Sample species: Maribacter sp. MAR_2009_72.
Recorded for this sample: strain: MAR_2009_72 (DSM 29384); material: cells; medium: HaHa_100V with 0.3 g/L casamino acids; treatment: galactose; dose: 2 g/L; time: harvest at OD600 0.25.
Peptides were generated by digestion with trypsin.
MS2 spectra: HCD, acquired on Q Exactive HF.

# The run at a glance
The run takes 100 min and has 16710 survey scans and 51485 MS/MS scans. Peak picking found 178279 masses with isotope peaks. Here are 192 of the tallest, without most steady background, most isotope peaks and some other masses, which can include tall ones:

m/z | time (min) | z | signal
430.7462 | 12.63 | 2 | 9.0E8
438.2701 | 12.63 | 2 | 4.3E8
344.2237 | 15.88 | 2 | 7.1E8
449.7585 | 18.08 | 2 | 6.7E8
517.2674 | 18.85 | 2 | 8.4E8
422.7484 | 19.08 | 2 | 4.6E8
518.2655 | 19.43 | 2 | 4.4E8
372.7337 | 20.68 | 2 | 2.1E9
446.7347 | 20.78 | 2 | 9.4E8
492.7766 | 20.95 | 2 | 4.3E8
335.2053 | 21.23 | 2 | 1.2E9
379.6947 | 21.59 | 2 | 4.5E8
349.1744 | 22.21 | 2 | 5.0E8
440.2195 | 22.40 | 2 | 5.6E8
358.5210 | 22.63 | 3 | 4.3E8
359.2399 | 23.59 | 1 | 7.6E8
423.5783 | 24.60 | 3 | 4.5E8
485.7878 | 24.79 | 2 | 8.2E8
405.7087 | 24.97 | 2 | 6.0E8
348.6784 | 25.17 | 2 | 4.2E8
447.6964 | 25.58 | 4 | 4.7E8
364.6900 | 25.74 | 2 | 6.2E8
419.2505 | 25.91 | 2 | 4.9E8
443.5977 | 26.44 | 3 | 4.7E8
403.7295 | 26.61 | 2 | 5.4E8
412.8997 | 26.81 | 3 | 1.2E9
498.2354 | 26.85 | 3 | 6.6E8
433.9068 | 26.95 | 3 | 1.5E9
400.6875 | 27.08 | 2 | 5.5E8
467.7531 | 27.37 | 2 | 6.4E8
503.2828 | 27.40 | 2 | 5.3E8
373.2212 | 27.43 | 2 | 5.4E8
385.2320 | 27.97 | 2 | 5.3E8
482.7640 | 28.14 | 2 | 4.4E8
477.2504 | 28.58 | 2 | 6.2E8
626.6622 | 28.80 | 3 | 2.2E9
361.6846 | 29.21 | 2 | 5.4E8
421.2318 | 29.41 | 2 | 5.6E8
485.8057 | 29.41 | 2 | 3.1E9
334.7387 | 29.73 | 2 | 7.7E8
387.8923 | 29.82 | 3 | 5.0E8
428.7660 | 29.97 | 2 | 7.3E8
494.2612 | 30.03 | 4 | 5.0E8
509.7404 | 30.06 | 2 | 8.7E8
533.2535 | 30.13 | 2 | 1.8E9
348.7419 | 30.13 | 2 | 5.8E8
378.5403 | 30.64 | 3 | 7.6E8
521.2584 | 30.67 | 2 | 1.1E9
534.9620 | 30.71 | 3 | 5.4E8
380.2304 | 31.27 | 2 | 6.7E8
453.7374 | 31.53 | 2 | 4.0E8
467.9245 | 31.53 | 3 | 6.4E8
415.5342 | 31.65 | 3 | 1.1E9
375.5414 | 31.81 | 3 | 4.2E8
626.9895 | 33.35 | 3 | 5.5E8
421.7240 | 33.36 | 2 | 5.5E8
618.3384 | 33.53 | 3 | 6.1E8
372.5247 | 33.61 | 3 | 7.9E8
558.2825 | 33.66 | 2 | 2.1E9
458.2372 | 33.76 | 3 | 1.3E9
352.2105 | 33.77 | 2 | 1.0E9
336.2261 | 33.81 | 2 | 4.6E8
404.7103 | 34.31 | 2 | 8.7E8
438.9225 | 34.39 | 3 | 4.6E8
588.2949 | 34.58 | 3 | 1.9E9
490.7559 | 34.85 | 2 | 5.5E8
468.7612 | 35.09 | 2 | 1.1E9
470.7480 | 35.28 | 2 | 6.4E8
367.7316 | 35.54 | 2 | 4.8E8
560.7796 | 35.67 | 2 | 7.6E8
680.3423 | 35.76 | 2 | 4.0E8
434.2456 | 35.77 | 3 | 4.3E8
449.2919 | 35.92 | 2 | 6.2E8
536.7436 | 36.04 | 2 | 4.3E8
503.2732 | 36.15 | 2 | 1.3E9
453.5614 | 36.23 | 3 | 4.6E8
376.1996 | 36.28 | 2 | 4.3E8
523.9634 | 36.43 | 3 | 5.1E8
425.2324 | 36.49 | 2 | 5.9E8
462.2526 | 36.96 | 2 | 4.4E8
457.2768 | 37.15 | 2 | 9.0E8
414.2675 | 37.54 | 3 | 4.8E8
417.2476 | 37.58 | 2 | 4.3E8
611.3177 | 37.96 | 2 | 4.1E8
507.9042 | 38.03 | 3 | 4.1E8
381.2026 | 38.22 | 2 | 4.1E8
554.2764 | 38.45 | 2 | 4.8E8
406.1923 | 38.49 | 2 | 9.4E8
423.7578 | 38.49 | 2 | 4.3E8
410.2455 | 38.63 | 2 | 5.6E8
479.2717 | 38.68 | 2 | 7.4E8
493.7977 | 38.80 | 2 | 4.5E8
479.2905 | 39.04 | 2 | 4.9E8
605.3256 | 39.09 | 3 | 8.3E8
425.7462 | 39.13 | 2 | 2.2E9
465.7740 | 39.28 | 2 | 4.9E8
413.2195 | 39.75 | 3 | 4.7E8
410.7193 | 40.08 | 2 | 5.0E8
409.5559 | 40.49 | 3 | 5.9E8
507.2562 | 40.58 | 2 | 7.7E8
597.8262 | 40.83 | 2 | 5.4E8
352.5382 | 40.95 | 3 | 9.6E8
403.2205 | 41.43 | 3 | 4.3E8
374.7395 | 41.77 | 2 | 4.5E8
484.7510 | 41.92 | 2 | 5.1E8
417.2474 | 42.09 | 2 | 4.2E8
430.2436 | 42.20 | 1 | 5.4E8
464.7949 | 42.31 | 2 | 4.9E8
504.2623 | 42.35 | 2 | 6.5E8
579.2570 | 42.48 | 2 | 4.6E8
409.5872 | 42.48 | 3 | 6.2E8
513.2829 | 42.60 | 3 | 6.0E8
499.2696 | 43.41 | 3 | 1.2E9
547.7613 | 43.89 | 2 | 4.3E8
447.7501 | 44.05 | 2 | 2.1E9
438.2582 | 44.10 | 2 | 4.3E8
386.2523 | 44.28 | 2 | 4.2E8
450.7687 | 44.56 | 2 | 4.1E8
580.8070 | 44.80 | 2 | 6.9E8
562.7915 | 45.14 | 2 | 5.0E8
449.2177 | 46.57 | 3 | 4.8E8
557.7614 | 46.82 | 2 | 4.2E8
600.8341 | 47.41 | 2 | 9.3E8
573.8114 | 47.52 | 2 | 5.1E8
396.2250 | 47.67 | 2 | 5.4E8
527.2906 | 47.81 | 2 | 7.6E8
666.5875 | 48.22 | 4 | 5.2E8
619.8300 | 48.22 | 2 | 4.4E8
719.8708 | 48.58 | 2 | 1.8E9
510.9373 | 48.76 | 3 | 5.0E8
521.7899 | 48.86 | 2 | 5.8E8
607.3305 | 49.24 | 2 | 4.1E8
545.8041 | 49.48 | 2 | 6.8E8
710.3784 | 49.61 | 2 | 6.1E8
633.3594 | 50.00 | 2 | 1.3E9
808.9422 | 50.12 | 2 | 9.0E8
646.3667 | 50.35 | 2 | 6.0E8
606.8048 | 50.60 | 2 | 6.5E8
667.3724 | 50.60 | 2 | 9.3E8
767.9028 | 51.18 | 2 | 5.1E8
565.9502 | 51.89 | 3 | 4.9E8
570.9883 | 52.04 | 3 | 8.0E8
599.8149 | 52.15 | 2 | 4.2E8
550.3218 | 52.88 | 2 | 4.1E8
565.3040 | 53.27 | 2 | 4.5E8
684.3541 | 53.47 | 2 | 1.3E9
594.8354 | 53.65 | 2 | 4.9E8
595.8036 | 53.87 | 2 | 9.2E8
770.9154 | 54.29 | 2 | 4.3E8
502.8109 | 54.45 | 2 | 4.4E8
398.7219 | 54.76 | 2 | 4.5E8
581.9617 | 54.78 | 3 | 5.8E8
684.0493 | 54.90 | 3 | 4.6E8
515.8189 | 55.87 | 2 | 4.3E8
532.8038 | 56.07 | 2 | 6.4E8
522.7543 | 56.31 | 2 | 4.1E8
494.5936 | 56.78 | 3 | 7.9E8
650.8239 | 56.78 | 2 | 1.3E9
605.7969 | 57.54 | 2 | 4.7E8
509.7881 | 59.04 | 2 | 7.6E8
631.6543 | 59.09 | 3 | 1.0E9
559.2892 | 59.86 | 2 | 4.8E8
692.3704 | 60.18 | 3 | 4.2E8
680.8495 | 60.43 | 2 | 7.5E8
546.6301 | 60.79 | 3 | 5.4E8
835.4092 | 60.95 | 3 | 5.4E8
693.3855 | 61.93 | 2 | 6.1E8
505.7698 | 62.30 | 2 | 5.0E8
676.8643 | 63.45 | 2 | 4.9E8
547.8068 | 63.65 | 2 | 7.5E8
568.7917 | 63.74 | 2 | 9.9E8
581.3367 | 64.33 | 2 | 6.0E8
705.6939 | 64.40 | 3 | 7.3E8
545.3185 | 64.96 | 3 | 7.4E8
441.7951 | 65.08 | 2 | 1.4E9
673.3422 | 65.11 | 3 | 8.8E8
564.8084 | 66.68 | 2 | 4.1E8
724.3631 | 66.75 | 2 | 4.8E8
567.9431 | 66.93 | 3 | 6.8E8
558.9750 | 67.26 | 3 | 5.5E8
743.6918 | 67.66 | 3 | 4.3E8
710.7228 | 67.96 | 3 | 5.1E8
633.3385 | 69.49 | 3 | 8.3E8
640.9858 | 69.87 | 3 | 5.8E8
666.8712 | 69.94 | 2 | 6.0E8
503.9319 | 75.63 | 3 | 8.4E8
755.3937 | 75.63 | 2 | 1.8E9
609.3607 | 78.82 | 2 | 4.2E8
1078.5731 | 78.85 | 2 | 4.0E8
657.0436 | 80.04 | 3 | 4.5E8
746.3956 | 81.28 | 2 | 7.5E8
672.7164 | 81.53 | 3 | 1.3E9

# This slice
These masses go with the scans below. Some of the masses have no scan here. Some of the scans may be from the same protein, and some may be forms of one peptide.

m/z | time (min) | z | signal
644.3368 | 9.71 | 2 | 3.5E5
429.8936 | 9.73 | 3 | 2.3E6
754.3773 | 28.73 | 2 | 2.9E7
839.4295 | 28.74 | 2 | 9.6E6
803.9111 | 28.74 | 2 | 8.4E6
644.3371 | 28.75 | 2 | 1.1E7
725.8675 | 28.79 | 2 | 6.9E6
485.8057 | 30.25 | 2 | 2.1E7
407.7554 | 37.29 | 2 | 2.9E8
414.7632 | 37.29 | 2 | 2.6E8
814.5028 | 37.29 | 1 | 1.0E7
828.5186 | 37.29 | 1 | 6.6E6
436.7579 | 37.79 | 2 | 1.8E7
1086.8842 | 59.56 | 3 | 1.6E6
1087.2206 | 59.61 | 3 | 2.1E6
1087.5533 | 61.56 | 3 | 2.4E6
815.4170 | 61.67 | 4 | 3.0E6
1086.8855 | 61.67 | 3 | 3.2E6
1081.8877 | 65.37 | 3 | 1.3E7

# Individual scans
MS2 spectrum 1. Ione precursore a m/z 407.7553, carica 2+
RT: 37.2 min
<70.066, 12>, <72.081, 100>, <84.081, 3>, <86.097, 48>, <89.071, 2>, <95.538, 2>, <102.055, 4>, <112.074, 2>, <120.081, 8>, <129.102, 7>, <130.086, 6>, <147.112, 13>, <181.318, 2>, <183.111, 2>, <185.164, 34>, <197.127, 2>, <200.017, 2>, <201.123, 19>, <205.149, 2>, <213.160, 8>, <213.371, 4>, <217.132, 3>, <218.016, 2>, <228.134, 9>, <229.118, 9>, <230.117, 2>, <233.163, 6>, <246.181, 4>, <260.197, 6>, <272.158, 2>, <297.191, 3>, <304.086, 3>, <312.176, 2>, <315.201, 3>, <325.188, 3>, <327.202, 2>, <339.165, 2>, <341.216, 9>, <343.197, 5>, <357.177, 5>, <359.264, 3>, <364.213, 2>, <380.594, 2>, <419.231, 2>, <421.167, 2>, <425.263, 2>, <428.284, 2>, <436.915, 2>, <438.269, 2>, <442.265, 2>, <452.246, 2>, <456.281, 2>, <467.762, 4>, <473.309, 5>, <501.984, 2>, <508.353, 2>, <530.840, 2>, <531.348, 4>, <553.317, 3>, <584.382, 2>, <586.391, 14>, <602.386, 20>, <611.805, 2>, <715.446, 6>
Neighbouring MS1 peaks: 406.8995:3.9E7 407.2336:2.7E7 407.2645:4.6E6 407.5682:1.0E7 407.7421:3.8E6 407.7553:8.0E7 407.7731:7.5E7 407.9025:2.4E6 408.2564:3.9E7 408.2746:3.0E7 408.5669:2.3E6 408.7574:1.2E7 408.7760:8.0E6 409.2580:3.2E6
Ion assignments: 147.112 (y_1), 246.181 (y_2), 359.264 (y_3), 473.309 (y_4), 586.391 (y_5), 229.118 (b_2), 129.102 (y_1-H2O), 130.086 (y_1-NH3), 456.281 (y_4-NH3), 201.123 (a_2), 185.164 (int LV-CO), 213.160 (int LV), 228.134 (int IN), 327.202 (int NLV), 339.165 (int EIN-H2O), 341.216 (int INL), 357.177 (int EIN), 72.081 (immonium V), 84.081 (immonium K-NH3), 86.097 (immonium L/I), 102.055 (immonium E)
Potential peptides:
  VEINLVK (confidence 95%)
From: Outer membrane protein OmpA (SAMN05192545_3571, A0ABY0UYE1, Maribacter dokdonensis)

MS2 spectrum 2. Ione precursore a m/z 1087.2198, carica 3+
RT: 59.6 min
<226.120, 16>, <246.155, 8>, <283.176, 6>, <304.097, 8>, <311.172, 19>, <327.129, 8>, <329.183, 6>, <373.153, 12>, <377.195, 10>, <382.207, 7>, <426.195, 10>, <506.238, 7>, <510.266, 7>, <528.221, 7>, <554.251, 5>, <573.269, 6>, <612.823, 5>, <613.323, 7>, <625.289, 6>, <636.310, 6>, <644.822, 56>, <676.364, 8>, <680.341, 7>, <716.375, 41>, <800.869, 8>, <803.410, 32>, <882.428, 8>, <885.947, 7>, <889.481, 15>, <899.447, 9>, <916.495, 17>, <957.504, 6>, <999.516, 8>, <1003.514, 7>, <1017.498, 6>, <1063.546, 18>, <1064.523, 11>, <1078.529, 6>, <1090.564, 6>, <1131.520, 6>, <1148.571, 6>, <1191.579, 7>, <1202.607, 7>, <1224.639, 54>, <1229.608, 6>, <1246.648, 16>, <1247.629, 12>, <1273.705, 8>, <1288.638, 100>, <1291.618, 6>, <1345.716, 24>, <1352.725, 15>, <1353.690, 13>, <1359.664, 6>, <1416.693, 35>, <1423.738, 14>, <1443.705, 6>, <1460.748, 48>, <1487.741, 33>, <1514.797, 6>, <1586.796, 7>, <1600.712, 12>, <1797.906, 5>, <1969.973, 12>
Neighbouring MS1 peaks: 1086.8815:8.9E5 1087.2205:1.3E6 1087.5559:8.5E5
Ion assignments: 246.155 (y_2), 377.195 (y_3), 506.238 (y_4), 716.375 (y_6), 803.410 (y_7), 916.495 (y_8), 1063.546 (y_9), 1191.579 (y_10), 1288.638 (y_11), 644.822 (y_11++), 1359.664 (y_12), 680.341 (y_12++), 1416.693 (y_13), 1487.741 (y_14), 1586.796 (y_15), 1797.906 (y_17), 899.447 (y_17++), 1291.618 (y_25++), 676.364 (b_6), 889.481 (b_8), 1003.514 (b_9), 1090.564 (b_10), 1246.648 (b_12), 1345.716 (b_13), 1460.748 (b_14), 885.947 (b_17++), 1969.973 (b_20), 1224.639 (y_11-CH4SO), 612.823 (y_11-CH4SO++), 636.310 (y_11-NH3++), 1423.738 (y_14-CH4SO), 1229.608 (b_12-NH3), 1443.705 (b_14-NH3), 226.120 (int PQ), 311.172 (int PNV), 327.129 (int DPN), 329.183 (int TLN), 373.153 (int PQM(+15.99)), 382.207 (int PNVA), 426.195 (int VDPN), 510.266 (int PNVAGA), 573.269 (int PQM(+15.99)LS), 613.323 (y_11-CH4SO++ isotope)
Potential peptides:
  KTTMTLNVNSGVVDPNVAGAPQM(+15.99)LSPLEMAR at M+2 (confidence 99%)

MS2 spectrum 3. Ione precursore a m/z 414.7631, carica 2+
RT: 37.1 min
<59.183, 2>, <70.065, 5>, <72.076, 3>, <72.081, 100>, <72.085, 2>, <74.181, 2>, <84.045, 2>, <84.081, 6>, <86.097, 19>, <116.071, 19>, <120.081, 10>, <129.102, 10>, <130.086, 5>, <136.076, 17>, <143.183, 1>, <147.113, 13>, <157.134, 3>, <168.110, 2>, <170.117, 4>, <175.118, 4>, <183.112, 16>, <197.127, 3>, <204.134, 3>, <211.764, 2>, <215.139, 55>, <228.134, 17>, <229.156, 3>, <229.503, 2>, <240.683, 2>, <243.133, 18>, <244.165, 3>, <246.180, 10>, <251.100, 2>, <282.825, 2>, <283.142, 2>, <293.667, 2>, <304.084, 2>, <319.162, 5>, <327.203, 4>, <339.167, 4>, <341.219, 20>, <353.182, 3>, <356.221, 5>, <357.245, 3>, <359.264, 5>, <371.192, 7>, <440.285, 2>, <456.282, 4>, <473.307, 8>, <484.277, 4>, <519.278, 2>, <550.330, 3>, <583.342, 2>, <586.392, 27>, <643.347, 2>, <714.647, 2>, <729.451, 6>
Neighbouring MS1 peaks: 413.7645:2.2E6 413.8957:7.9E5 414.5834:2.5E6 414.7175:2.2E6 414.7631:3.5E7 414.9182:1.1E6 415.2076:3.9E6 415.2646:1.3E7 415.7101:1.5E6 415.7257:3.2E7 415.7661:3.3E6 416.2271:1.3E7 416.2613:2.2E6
Compared with scan 1, the neutral mass is about 14.02 Da heavier. Recurring here: that scan's y_1, y_2, y_3, y_4 and y_5. Shifted by that mass: that scan's b_2 to 243.133.
Ion assignments: 147.113 (y_1), 246.180 (y_2), 359.264 (y_3), 473.307 (y_4), 586.392 (y_5), 729.451 (y_6), 243.133 (b_2), 356.221 (b_3), 583.342 (b_5), 129.102 (y_1-H2O), 130.086 (y_1-NH3), 229.156 (y_2-NH3), 456.282 (y_4-NH3), 215.139 (a_2), 228.134 (int IN), 327.203 (int NLV), 341.219 (int INL), 353.182 (int E(+14.02)IN-H2O), 371.192 (int E(+14.02)IN), 440.285 (int INLV), 484.277 (int E(+14.02)INL), 72.081 (immonium V), 84.081 (immonium K-NH3), 86.097 (immonium L/I)
Potential peptides:
  VE(+14.02)INLVK (confidence 90%)
From: Outer membrane protein OmpA (SAMN05192545_3571, A0ABY0UYE1, Maribacter dokdonensis)

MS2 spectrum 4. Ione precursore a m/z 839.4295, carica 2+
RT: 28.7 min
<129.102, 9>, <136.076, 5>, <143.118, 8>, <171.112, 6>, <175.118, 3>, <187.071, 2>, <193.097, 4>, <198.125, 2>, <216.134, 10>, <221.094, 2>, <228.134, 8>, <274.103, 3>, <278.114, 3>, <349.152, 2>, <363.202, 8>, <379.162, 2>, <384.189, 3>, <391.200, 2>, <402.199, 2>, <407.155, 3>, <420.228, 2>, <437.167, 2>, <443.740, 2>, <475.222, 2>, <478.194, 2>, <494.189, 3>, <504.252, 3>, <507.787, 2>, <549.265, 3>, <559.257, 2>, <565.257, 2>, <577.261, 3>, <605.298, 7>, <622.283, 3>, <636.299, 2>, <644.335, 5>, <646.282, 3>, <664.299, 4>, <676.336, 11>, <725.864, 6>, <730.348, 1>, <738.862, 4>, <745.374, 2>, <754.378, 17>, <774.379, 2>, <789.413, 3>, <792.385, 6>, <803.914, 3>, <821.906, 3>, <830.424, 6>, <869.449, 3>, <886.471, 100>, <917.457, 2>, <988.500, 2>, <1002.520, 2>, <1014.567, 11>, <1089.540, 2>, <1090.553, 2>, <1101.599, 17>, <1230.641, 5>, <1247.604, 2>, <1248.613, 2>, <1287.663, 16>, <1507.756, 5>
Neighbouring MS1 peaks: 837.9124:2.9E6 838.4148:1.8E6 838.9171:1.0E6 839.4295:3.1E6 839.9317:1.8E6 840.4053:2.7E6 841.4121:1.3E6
Ion assignments: 175.118 (y_1), 504.252 (y_4), 605.298 (y_5), 676.336 (y_6), 789.413 (y_7), 886.471 (y_8), 443.740 (y_8++), 1014.567 (y_9), 507.787 (y_9++), 1101.599 (y_10), 1230.641 (y_11), 1287.663 (y_12), 644.335 (y_12++), 725.864 (y_13++), 1507.756 (y_14), 754.378 (y_14++), 803.914 (y_15++), 171.112 (b_2), 228.134 (b_3), 391.200 (b_4), 577.261 (b_6), 664.299 (b_7), 792.385 (b_8), 1002.520 (b_10), 869.449 (y_8-NH3), 745.374 (y_14-H2O++), 646.282 (b_7-H2O), 774.379 (b_8-H2O), 143.118 (a_2), 363.202 (a_4), 549.265 (a_6), 636.299 (a_7), 830.424 (prec-H2O++), 187.071 (int GE), 193.097 (int GY-CO), 198.125 (int SK-H2O), 216.134 (int SK), 221.094 (int GY), 274.103 (int GES), 278.114 (int GYG), 402.199 (int GESK), 407.155 (int GYGE), 437.167 (int YGES), 136.076 (immonium Y)
Potential peptides:
  AVGYGESKPIATNNTR (confidence 99%)
From: Outer membrane protein OmpA (SAMN05192545_3571, A0ABY0UYE1, Maribacter dokdonensis)

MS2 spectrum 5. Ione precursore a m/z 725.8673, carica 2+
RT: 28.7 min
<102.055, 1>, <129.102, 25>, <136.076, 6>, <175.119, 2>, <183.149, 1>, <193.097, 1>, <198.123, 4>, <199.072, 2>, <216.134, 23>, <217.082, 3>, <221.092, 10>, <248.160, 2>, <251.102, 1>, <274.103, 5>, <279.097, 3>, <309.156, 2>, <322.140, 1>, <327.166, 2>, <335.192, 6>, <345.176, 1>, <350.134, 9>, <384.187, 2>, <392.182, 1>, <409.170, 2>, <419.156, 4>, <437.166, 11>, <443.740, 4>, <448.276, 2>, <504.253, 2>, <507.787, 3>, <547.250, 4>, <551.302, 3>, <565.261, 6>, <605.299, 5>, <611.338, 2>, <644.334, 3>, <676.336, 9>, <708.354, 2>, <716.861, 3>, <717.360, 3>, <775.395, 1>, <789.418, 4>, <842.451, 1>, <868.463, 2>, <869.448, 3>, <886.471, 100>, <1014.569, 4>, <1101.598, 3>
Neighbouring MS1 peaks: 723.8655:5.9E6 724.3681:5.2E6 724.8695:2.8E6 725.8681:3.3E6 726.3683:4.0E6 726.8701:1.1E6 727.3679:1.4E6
Relative to scan 4, the neutral mass is about 227.12 Da lighter. Recurring here: that scan's y_6, y_7, y_8, y_8++, y_9, y_9++, y_10 and y_12++. Shifted by that mass: that scan's b_6 to 350.134 (b_3 here), b_7 to 437.166 (b_4 here), b_8 to 565.261 (b_5 here), b_10 to 775.395 (b_7 here).
Ion assignments: 175.119 (y_1), 504.253 (y_4), 605.299 (y_5), 676.336 (y_6), 789.418 (y_7), 886.471 (y_8), 443.740 (y_8++), 1014.569 (y_9), 507.787 (y_9++), 1101.598 (y_10), 551.302 (y_10++), 644.334 (y_12++), 221.092 (b_2), 350.134 (b_3), 437.166 (b_4), 565.261 (b_5), 775.395 (b_7), 868.463 (y_8-H2O), 869.448 (y_8-NH3), 419.156 (b_4-H2O), 547.250 (b_5-H2O), 193.097 (a_2), 322.140 (a_3), 409.170 (a_4), 716.861 (prec-H2O++), 717.360 (prec-NH3++), 198.123 (int SK-H2O), 199.072 (int ES-H2O), 216.134 (int SK), 217.082 (int ES), 274.103 (int GES), 327.166 (int ESK-H2O), 345.176 (int ESK), 102.055 (immonium E), 136.076 (immonium Y)
Potential peptides:
  YGESKPIATNNTR (confidence 99%)
From: Outer membrane protein OmpA (SAMN05192545_3571, A0ABY0UYE1, Maribacter dokdonensis)

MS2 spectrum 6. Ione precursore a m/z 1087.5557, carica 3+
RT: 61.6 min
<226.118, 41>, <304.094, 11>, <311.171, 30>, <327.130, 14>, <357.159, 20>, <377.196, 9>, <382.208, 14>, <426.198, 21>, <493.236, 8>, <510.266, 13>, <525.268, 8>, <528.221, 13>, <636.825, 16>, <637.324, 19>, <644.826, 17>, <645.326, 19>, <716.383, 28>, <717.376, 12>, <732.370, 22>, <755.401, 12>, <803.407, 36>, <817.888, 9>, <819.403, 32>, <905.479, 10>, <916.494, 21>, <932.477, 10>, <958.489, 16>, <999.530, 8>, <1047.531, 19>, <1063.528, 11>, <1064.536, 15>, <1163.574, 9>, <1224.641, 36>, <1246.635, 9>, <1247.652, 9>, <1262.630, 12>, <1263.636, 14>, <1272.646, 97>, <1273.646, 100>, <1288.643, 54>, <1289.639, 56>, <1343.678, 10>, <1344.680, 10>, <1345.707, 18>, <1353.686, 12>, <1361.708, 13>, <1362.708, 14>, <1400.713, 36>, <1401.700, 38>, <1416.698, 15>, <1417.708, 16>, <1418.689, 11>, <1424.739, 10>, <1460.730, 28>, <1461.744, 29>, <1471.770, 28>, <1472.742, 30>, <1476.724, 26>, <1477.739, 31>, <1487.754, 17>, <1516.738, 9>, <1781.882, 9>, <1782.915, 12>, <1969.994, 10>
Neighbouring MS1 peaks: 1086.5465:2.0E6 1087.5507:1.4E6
Ion assignments: 377.196 (y_3), 716.383 (y_6), 803.407 (y_7), 916.494 (y_8), 1047.531 (y_9), 1272.646 (y_11), 636.825 (y_11++), 1343.678 (y_12), 1400.713 (y_13), 1781.882 (y_17), 905.479 (b_8), 510.266 (b_9++), 1163.574 (b_11), 1262.630 (b_12), 1361.708 (b_13), 1476.724 (b_14), 1344.680 (b_13-NH3), 226.118 (int GAP), 311.171 (int PNV), 327.130 (int DPN), 357.159 (int PQM), 382.208 (int PNVA), 426.198 (int VDPN), 637.324 (y_11++ isotope), 1263.636 (b_12 isotope), 1273.646 (y_11 isotope), 1362.708 (b_13 isotope), 1477.739 (b_14 isotope)
Potential peptides:
  KTTM(+15.99)TLNVNSGVVDPNVAGAPQMLSPLEMAR at M+3 (confidence 90%)

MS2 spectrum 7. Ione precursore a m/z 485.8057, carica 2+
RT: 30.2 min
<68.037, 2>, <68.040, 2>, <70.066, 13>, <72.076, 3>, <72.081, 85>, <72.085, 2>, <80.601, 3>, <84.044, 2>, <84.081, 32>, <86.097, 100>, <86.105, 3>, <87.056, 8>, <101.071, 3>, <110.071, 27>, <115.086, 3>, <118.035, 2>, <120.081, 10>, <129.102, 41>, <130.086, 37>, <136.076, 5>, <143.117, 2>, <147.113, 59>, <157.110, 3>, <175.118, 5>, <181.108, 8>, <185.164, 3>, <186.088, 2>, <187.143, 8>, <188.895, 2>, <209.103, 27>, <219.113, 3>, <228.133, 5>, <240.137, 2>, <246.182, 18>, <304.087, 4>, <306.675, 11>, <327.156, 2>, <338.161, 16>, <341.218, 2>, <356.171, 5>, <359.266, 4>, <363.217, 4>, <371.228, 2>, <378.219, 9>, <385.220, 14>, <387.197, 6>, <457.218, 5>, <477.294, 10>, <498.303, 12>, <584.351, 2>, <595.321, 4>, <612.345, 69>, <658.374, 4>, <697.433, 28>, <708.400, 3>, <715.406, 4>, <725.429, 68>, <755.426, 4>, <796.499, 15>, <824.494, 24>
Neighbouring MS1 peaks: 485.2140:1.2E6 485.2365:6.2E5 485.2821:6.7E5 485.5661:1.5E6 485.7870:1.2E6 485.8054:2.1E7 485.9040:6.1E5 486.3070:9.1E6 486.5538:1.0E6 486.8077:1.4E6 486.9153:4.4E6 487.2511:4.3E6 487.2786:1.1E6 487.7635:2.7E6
Compared with scan 1, this peptide measures about 156.10 Da heavier. Recurring here: scan 1's y_1, y_2 and y_3. Shifted by that mass: that scan's b_2 to 385.220 (b_3 here).
Ion assignments: 147.113 (y_1), 246.182 (y_2), 359.266 (y_3), 385.220 (b_3), 498.303 (b_4), 612.345 (b_5), 306.675 (b_5++), 725.429 (b_6), 363.217 (b_6++), 824.494 (b_7), 129.102 (y_1-H2O), 130.086 (y_1-NH3), 697.433 (y_6-H2O), 796.499 (y_7-H2O), 595.321 (b_5-NH3), 708.400 (b_6-NH3), 584.351 (a_5), 477.294 (prec-NH3++), 228.133 (int IN), 341.218 (int INL), 72.081 (immonium V), 84.044 (immonium E-H2O), 84.081 (immonium K-NH3), 86.097 (immonium L/I), 87.056 (immonium N)
Potential peptides:
  RVEINLVK (confidence 99%)
From: Outer membrane protein OmpA (SAMN05192545_3571, A0ABY0UYE1, Maribacter dokdonensis)

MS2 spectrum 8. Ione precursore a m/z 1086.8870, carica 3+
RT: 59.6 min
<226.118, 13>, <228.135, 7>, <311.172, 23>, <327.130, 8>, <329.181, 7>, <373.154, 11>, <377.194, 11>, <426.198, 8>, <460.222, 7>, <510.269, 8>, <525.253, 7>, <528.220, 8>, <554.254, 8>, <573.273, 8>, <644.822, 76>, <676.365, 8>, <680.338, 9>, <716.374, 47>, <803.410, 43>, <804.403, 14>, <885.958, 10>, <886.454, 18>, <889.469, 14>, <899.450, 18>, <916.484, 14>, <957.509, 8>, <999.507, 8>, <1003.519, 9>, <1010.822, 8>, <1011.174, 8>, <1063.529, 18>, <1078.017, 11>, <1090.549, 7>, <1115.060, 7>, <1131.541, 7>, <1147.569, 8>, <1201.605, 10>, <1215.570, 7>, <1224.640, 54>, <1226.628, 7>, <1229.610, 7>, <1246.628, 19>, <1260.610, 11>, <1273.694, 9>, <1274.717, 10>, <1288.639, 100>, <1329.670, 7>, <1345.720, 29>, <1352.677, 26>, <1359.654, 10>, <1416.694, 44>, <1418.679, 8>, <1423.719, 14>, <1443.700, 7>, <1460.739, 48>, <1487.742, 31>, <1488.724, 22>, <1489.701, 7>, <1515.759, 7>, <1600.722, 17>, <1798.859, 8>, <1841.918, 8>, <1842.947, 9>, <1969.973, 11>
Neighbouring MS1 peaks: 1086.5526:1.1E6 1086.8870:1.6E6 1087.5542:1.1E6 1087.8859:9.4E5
Ion assignments: 377.194 (y_3), 716.374 (y_6), 803.410 (y_7), 916.484 (y_8), 1063.529 (y_9), 1288.639 (y_11), 644.822 (y_11++), 1359.654 (y_12), 680.338 (y_12++), 1416.694 (y_13), 1487.742 (y_14), 899.450 (y_17++), 676.365 (b_6), 889.469 (b_8), 1003.519 (b_9), 1090.549 (b_10), 1147.569 (b_11), 1246.628 (b_12), 1345.720 (b_13), 1460.739 (b_14), 885.958 (b_17++), 1841.918 (b_18), 1969.973 (b_20), 1224.640 (y_11-CH4SO), 1229.610 (b_12-NH3), 1443.700 (b_14-NH3), 226.118 (int PQ), 228.135 (int LN), 311.172 (int PNV), 327.130 (int DPN), 329.181 (int TLN), 373.154 (int PQM(+15.99)), 426.198 (int VDPN), 460.222 (int MTLN), 886.454 (b_17++ isotope)
Potential peptides:
  KTTMTLNVNSGVVDPNVAGAPQM(+15.99)LSPLEMAR at M+1 (confidence 99%)

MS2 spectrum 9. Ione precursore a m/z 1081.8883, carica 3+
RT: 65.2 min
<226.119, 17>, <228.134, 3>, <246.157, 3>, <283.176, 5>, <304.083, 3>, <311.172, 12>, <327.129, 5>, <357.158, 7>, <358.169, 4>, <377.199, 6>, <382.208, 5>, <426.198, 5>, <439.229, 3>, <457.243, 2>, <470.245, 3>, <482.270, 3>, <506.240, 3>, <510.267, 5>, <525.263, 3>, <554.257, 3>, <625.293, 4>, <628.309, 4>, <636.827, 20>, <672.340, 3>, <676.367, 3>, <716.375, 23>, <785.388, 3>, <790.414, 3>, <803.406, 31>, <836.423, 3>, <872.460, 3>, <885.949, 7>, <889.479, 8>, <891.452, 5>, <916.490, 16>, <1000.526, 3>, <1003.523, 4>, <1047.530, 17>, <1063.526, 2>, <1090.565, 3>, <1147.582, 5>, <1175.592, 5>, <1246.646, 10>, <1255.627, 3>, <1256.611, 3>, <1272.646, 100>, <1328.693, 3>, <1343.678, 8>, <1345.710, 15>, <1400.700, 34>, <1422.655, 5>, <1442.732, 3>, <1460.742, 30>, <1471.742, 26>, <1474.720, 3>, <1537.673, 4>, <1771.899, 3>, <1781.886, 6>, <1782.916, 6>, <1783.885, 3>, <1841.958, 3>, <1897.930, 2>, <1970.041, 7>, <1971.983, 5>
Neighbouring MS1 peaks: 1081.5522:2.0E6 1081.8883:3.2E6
Ion assignments: 246.157 (y_2), 377.199 (y_3), 506.240 (y_4), 716.375 (y_6), 803.406 (y_7), 916.490 (y_8), 1047.530 (y_9), 1175.592 (y_10), 1272.646 (y_11), 636.827 (y_11++), 1343.678 (y_12), 672.340 (y_12++), 1400.700 (y_13), 1471.742 (y_14), 1781.886 (y_17), 891.452 (y_17++), 676.367 (b_6), 790.414 (b_7), 889.479 (b_8), 1003.523 (b_9), 1090.565 (b_10), 1147.582 (b_11), 1246.646 (b_12), 1345.710 (b_13), 1460.742 (b_14), 836.423 (b_16++), 885.949 (b_17++), 1841.958 (b_18), 785.388 (y_7-H2O), 1255.627 (y_11-NH3), 628.309 (y_11-NH3++), 872.460 (b_8-NH3), 1328.693 (b_13-NH3), 1442.732 (b_14-H2O), 226.119 (int PQ), 228.134 (int LN), 311.172 (int PNV), 327.129 (int DPN), 357.158 (int PQM), 358.169 (int VNSG), 382.208 (int PNVA), 426.198 (int VDPN), 439.229 (int PNVAG), 470.245 (int PQML), 510.267 (int PNVAGA)
Potential peptides:
  KTTMTLNVNSGVVDPNVAGAPQMLSPLEMAR at M+2 (confidence 99%)

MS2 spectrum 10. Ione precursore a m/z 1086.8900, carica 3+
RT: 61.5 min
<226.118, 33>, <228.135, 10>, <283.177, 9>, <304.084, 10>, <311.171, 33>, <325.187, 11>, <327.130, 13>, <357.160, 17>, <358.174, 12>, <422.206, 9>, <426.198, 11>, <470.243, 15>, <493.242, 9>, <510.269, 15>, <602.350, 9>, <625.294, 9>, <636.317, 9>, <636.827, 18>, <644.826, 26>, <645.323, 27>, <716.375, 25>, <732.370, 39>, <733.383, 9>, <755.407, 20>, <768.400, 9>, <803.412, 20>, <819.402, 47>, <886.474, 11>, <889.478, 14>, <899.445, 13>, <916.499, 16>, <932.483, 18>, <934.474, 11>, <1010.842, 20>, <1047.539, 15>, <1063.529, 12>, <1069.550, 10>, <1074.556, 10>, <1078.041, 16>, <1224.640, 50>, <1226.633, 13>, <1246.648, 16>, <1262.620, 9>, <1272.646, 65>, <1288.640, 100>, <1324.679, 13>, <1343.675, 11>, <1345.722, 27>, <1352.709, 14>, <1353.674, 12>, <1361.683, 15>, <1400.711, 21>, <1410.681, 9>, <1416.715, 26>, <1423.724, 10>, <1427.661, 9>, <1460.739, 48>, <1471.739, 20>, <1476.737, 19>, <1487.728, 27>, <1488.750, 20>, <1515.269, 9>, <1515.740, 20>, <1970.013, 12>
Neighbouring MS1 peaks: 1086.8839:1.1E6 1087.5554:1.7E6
Ion assignments: 732.370 (y_6), 819.402 (y_7), 932.483 (y_8), 1063.529 (y_9), 1288.640 (y_11), 644.826 (y_11++), 1416.715 (y_13), 1487.728 (y_14), 899.445 (y_17++), 889.478 (b_8), 1246.648 (b_12), 1345.722 (b_13), 1460.739 (b_14), 1970.013 (b_20), 358.174 (y_6-NH3++), 755.407 (y_7-CH4SO), 1224.640 (y_11-CH4SO), 636.317 (y_11-NH3++), 1047.539 (y_20-NH3++), 226.118 (int GAP), 228.135 (int VAG), 311.171 (int PNV), 327.130 (int DPN), 357.160 (int PQM), 426.198 (int VDPN), 470.243 (int PQML), 510.269 (int PNVAGA), 645.323 (y_11++ isotope)
Potential peptides:
  KTTMTLNVNSGVVDPNVAGAPQMLSPLEM(+15.99)AR at M+1 (confidence 90%)

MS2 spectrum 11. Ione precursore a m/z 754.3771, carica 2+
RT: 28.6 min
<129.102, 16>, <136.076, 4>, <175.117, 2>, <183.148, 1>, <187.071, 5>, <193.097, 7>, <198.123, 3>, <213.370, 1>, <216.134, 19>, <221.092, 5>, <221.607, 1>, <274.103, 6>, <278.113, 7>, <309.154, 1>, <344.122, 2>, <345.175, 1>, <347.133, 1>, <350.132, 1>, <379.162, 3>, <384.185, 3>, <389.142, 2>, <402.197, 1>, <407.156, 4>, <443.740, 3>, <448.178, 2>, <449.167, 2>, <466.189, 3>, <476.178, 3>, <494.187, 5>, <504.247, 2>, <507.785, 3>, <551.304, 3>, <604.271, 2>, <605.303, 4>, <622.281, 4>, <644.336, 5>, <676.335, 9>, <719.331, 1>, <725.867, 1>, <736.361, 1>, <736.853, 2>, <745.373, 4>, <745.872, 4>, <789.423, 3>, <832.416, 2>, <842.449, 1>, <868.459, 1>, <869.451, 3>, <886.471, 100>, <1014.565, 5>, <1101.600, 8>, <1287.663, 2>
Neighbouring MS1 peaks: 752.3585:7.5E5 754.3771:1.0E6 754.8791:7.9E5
Relative to scan 5, the neutral mass is about 57.02 Da heavier. The peaks in common include scan 5's y_7, y_8, y_8++, y_9, y_9++, y_10, y_10++ and y_12++. Shifted by that mass: scan 5's b_2 to 278.113 (b_3 here), b_3 to 407.156 (b_4 here), b_4 to 494.187 (b_5 here), b_5 to 622.281 (b_6 here), b_7 to 832.416 (b_8 here).
Ion assignments: 175.117 (y_1), 504.247 (y_4), 605.303 (y_5), 676.335 (y_6), 789.423 (y_7), 886.471 (y_8), 443.740 (y_8++), 1014.565 (y_9), 507.785 (y_9++), 1101.600 (y_10), 551.304 (y_10++), 1287.663 (y_12), 644.336 (y_12++), 725.867 (y_13++), 221.092 (b_2), 278.113 (b_3), 407.156 (b_4), 494.187 (b_5), 622.281 (b_6), 719.331 (b_7), 832.416 (b_8), 868.459 (y_8-H2O), 869.451 (y_8-NH3), 389.142 (b_4-H2O), 476.178 (b_5-H2O), 604.271 (b_6-H2O), 193.097 (a_2), 379.162 (a_4), 466.189 (a_5), 745.373 (prec-H2O++), 187.071 (int GE), 198.123 (int SK-H2O), 216.134 (int SK), 274.103 (int GES), 345.175 (int ESK), 350.132 (int YGE), 402.197 (int GESK), 136.076 (immonium Y), 745.872 (prec-H2O++ isotope)
Potential peptides:
  GYGESKPIATNNTR (confidence 99%)
From: Outer membrane protein OmpA (SAMN05192545_3571, A0ABY0UYE1, Maribacter dokdonensis)

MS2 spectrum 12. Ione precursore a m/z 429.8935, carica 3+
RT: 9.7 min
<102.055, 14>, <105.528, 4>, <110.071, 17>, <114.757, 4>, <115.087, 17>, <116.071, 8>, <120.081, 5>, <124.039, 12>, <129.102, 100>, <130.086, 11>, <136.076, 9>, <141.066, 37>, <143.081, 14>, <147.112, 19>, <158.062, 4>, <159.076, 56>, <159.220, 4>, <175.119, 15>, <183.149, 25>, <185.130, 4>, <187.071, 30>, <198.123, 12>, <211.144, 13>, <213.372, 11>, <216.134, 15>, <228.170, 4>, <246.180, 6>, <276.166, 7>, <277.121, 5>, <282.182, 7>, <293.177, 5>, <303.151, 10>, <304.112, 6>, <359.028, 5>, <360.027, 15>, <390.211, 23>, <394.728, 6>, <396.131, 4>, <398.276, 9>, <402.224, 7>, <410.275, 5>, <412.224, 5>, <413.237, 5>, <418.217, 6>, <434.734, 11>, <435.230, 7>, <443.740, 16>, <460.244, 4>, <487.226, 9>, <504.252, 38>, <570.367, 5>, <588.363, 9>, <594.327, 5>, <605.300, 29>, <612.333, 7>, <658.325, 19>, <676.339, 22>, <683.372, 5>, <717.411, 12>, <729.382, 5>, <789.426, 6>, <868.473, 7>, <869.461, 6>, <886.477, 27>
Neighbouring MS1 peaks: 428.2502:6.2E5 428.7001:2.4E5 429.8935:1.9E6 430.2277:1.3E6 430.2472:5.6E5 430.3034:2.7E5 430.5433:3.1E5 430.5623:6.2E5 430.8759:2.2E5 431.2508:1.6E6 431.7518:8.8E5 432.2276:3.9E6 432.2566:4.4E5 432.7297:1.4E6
Relative to scan 5, the neutral mass is about 163.06 Da lighter. Recurring here: that scan's y_1, y_4, y_5, y_6, y_7, y_8 and y_8++. Shifted by that mass: scan 5's b_3 to 187.071 (b_2 here), b_7 to 612.333 (b_6 here).
Ion assignments: 175.119 (y_1), 276.166 (y_2), 390.211 (y_3), 504.252 (y_4), 605.300 (y_5), 303.151 (y_5++), 676.339 (y_6), 789.426 (y_7), 886.477 (y_8), 443.740 (y_8++), 187.071 (b_2), 612.333 (b_6), 683.372 (b_7), 487.226 (y_4-NH3), 658.325 (y_6-H2O), 868.473 (y_8-H2O), 434.734 (y_8-H2O++), 435.230 (y_8-NH3++), 594.327 (b_6-H2O), 159.076 (a_2), 183.149 (int PI-CO), 185.130 (int IA), 198.123 (int SK-H2O), 211.144 (int PI), 216.134 (int SK), 282.182 (int PIA), 410.275 (int KPIA), 102.055 (immonium E)
Potential peptides:
  GESKPIATNNTR (confidence 99%)
From: Outer membrane protein OmpA (SAMN05192545_3571, A0ABY0UYE1, Maribacter dokdonensis)

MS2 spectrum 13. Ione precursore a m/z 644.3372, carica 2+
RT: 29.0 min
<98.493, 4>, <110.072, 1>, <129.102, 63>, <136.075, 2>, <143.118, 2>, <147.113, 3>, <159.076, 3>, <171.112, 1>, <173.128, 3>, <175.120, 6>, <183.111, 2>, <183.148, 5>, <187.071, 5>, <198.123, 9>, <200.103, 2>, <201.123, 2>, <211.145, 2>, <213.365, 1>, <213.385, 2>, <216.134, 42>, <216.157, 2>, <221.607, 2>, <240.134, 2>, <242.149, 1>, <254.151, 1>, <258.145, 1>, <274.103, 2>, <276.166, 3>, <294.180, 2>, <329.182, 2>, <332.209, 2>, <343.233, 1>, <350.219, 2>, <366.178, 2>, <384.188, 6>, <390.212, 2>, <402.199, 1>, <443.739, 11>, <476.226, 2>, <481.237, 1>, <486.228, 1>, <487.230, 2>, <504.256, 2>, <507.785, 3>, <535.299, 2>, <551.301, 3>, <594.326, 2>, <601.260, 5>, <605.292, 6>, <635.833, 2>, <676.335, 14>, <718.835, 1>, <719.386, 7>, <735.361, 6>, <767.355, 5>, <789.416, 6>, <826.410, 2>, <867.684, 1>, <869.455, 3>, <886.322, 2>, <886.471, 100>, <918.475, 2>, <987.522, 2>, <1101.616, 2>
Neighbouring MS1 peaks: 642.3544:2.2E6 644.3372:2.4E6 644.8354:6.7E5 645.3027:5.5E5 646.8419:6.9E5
The same neutral mass as scan 12, at another charge, but 19 min later. Recurring here: scan 12's y_2, y_3, y_4, y_5, y_6, y_7, y_8 and y_8++.
Ion assignments: 175.120 (y_1), 276.166 (y_2), 390.212 (y_3), 504.256 (y_4), 605.292 (y_5), 676.335 (y_6), 789.416 (y_7), 886.471 (y_8), 443.739 (y_8++), 507.785 (y_9++), 1101.616 (y_10), 551.301 (y_10++), 187.071 (b_2), 274.103 (b_3), 402.199 (b_4), 487.230 (y_4-NH3), 869.455 (y_8-NH3), 384.188 (b_4-H2O), 481.237 (b_5-H2O), 594.326 (b_6-H2O), 159.076 (a_2), 635.833 (prec-NH3++), 183.148 (int PI-CO), 198.123 (int SK-H2O), 211.145 (int PI), 216.134 (int SK)
Potential peptides:
  GESKPIATNNTR (confidence 99%)
From: Outer membrane protein OmpA (SAMN05192545_3571, A0ABY0UYE1, Maribacter dokdonensis)

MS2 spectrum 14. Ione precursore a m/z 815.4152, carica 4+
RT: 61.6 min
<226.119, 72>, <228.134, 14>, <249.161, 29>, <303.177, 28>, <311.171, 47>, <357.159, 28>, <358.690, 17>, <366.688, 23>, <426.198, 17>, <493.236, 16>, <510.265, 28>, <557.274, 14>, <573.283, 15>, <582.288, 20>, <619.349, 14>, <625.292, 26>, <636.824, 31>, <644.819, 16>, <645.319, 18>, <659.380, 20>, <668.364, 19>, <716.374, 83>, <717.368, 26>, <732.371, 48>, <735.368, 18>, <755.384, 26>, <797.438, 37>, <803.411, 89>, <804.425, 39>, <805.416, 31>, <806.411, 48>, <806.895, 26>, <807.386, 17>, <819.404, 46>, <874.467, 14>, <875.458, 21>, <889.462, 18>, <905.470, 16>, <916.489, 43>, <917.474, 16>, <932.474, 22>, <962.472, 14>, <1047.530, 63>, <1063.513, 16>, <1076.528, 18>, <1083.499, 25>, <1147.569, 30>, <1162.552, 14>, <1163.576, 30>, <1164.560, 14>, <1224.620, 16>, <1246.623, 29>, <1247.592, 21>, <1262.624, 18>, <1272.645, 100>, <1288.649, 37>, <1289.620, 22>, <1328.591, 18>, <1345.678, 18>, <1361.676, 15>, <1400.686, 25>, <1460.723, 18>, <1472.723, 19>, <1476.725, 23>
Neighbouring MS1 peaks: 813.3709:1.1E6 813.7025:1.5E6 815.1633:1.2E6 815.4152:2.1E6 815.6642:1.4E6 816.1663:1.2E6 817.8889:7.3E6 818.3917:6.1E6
Ion assignments: 716.374 (y_6), 358.690 (y_6++), 803.411 (y_7), 916.489 (y_8), 1047.530 (y_9), 1272.645 (y_11), 636.824 (y_11++), 1400.686 (y_13), 1076.528 (y_21++), 806.411 (b_7), 905.470 (b_8), 510.265 (b_9++), 1163.576 (b_11), 582.288 (b_11++), 1262.624 (b_12), 1476.725 (b_14), 573.283 (b_11-H2O++), 1162.552 (b_23-H2O++), 226.119 (int GAP), 228.134 (int VAG), 311.171 (int PNV), 357.159 (int PQM), 426.198 (int VDPN), 557.274 (int PQMLS)
Potential peptides:
  KTTM(+15.99)TLNVNSGVVDPNVAGAPQMLSPLEMAR at M+1 (confidence 85%)

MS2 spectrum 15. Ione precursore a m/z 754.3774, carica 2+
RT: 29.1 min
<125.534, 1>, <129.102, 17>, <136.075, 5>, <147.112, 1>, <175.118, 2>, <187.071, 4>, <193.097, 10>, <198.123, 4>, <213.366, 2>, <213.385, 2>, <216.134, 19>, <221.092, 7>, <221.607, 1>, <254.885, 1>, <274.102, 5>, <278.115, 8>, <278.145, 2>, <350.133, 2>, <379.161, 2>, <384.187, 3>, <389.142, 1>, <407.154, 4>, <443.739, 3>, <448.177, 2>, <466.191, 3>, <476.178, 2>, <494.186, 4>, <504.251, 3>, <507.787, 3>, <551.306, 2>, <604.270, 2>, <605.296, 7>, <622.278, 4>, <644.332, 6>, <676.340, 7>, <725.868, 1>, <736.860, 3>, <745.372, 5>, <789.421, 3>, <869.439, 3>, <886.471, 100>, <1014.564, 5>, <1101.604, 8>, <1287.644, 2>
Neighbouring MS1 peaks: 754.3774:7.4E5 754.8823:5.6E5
Same precursor as scan 11. The peaks in common include scan 11's y_8++, y_9, y_9++, y_10, y_10++, y_12, y_12++ and y_13++.
Ion assignments: 175.118 (y_1), 504.251 (y_4), 605.296 (y_5), 676.340 (y_6), 789.421 (y_7), 886.471 (y_8), 443.739 (y_8++), 1014.564 (y_9), 507.787 (y_9++), 1101.604 (y_10), 551.306 (y_10++), 1287.644 (y_12), 644.332 (y_12++), 725.868 (y_13++), 221.092 (b_2), 278.115 (b_3), 407.154 (b_4), 494.186 (b_5), 622.278 (b_6), 869.439 (y_8-NH3), 389.142 (b_4-H2O), 476.178 (b_5-H2O), 604.270 (b_6-H2O), 193.097 (a_2), 379.161 (a_4), 466.191 (a_5), 745.372 (prec-H2O++), 187.071 (int GE), 198.123 (int SK-H2O), 216.134 (int SK), 274.102 (int GES), 350.133 (int YGE), 136.075 (immonium Y)
Potential peptides:
  GYGESKPIATNNTR (confidence 99%)
From: Outer membrane protein OmpA (SAMN05192545_3571, A0ABY0UYE1, Maribacter dokdonensis)

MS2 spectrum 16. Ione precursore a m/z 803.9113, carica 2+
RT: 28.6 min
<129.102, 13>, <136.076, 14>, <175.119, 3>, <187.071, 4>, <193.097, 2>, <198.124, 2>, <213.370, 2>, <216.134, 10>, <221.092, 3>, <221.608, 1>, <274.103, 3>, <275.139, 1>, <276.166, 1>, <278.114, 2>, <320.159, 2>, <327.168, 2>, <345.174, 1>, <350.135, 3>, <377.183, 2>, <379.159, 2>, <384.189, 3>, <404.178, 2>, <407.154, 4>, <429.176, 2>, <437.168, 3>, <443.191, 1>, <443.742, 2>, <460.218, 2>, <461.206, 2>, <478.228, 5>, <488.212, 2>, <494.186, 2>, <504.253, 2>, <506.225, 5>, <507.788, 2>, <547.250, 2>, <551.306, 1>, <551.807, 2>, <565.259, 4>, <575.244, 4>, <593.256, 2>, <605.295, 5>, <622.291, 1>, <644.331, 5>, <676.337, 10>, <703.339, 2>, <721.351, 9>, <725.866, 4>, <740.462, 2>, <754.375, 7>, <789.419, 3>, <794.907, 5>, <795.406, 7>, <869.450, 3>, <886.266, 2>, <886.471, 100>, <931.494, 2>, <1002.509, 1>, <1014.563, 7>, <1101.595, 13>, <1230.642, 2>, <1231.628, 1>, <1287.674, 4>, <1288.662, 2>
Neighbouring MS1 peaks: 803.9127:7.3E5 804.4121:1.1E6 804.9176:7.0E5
Compared with scan 4, the neutral mass is about 71.04 Da lighter. The two peak together, so the shorter may have broken off the longer in the ion source. Recurring here: that scan's y_9, y_9++, y_10, y_11, y_12, y_12++, y_13++ and y_14++. Moved by the same mass: scan 4's b_4 to 320.159 (b_3 here), b_6 to 506.225 (b_5 here), b_7 to 593.256 (b_6 here), b_8 to 721.351 (b_7 here), b_10 to 931.494 (b_9 here).
Ion assignments: 175.119 (y_1), 276.166 (y_2), 504.253 (y_4), 605.295 (y_5), 676.337 (y_6), 789.419 (y_7), 886.471 (y_8), 443.742 (y_8++), 1014.563 (y_9), 507.788 (y_9++), 1101.595 (y_10), 551.306 (y_10++), 1230.642 (y_11), 1287.674 (y_12), 644.331 (y_12++), 725.866 (y_13++), 754.375 (y_14++), 320.159 (b_3), 377.183 (b_4), 506.225 (b_5), 593.256 (b_6), 721.351 (b_7), 931.494 (b_9), 1002.509 (b_10), 869.450 (y_8-NH3), 488.212 (b_5-H2O), 575.244 (b_6-H2O), 703.339 (b_7-H2O), 129.102 (a_2), 478.228 (a_5), 565.259 (a_6), 794.907 (prec-H2O++), 795.406 (prec-NH3++), 187.071 (int GE), 193.097 (int GY-CO), 198.124 (int SK-H2O), 216.134 (int SK), 221.092 (int GY), 274.103 (int GES), 278.114 (int GYG), 327.168 (int ESK-H2O), 345.174 (int ESK), 350.135 (int YGE), 407.154 (int GYGE), 437.168 (int YGES), 136.076 (immonium Y), 551.807 (y_10++ isotope)
Potential peptides:
  VGYGESKPIATNNTR (confidence 99%)
From: Outer membrane protein OmpA (SAMN05192545_3571, A0ABY0UYE1, Maribacter dokdonensis)

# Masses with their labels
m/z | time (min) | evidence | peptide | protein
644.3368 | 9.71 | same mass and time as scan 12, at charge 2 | GESKPIATNNTR | Outer membrane protein OmpA (A0ABY0UYE1)
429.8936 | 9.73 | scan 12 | GESKPIATNNTR | Outer membrane protein OmpA (A0ABY0UYE1)
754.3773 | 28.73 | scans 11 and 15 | GYGESKPIATNNTR | Outer membrane protein OmpA (A0ABY0UYE1)
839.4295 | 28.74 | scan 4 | AVGYGESKPIATNNTR | Outer membrane protein OmpA (A0ABY0UYE1)
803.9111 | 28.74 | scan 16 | VGYGESKPIATNNTR | Outer membrane protein OmpA (A0ABY0UYE1)
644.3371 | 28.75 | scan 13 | GESKPIATNNTR | Outer membrane protein OmpA (A0ABY0UYE1)
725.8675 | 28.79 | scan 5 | YGESKPIATNNTR | Outer membrane protein OmpA (A0ABY0UYE1)
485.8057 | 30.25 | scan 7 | RVEINLVK | Outer membrane protein OmpA (A0ABY0UYE1)
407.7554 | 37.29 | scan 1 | VEINLVK | Outer membrane protein OmpA (A0ABY0UYE1)
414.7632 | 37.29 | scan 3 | VE(+14.02)INLVK | Outer membrane protein OmpA (A0ABY0UYE1)
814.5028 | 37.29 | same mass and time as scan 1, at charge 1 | VEINLVK | Outer membrane protein OmpA (A0ABY0UYE1)
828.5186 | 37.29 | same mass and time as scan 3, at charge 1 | VE(+14.02)INLVK | Outer membrane protein OmpA (A0ABY0UYE1)
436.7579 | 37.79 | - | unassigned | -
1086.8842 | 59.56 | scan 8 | KTTMTLNVNSGVVDPNVAGAPQM(+15.99)LSPLEMAR at M+1 | -
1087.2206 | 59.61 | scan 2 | KTTMTLNVNSGVVDPNVAGAPQM(+15.99)LSPLEMAR at M+2 | -
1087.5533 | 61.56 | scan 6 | KTTM(+15.99)TLNVNSGVVDPNVAGAPQMLSPLEMAR at M+3 | -
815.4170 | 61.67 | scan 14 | KTTM(+15.99)TLNVNSGVVDPNVAGAPQMLSPLEMAR at M+1 | -
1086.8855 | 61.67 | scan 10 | KTTMTLNVNSGVVDPNVAGAPQMLSPLEM(+15.99)AR at M+1 | -
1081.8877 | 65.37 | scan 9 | KTTMTLNVNSGVVDPNVAGAPQMLSPLEMAR at M+2 | -

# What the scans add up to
- Scans 1, 3, 4, 5, 7, 11, 12, 13, 15 and 16: 7 peptides of Outer membrane protein OmpA (SAMN05192545_3571, A0ABY0UYE1, Maribacter dokdonensis). These scans cover residues 417-432 and 440-447 of its 447 residues.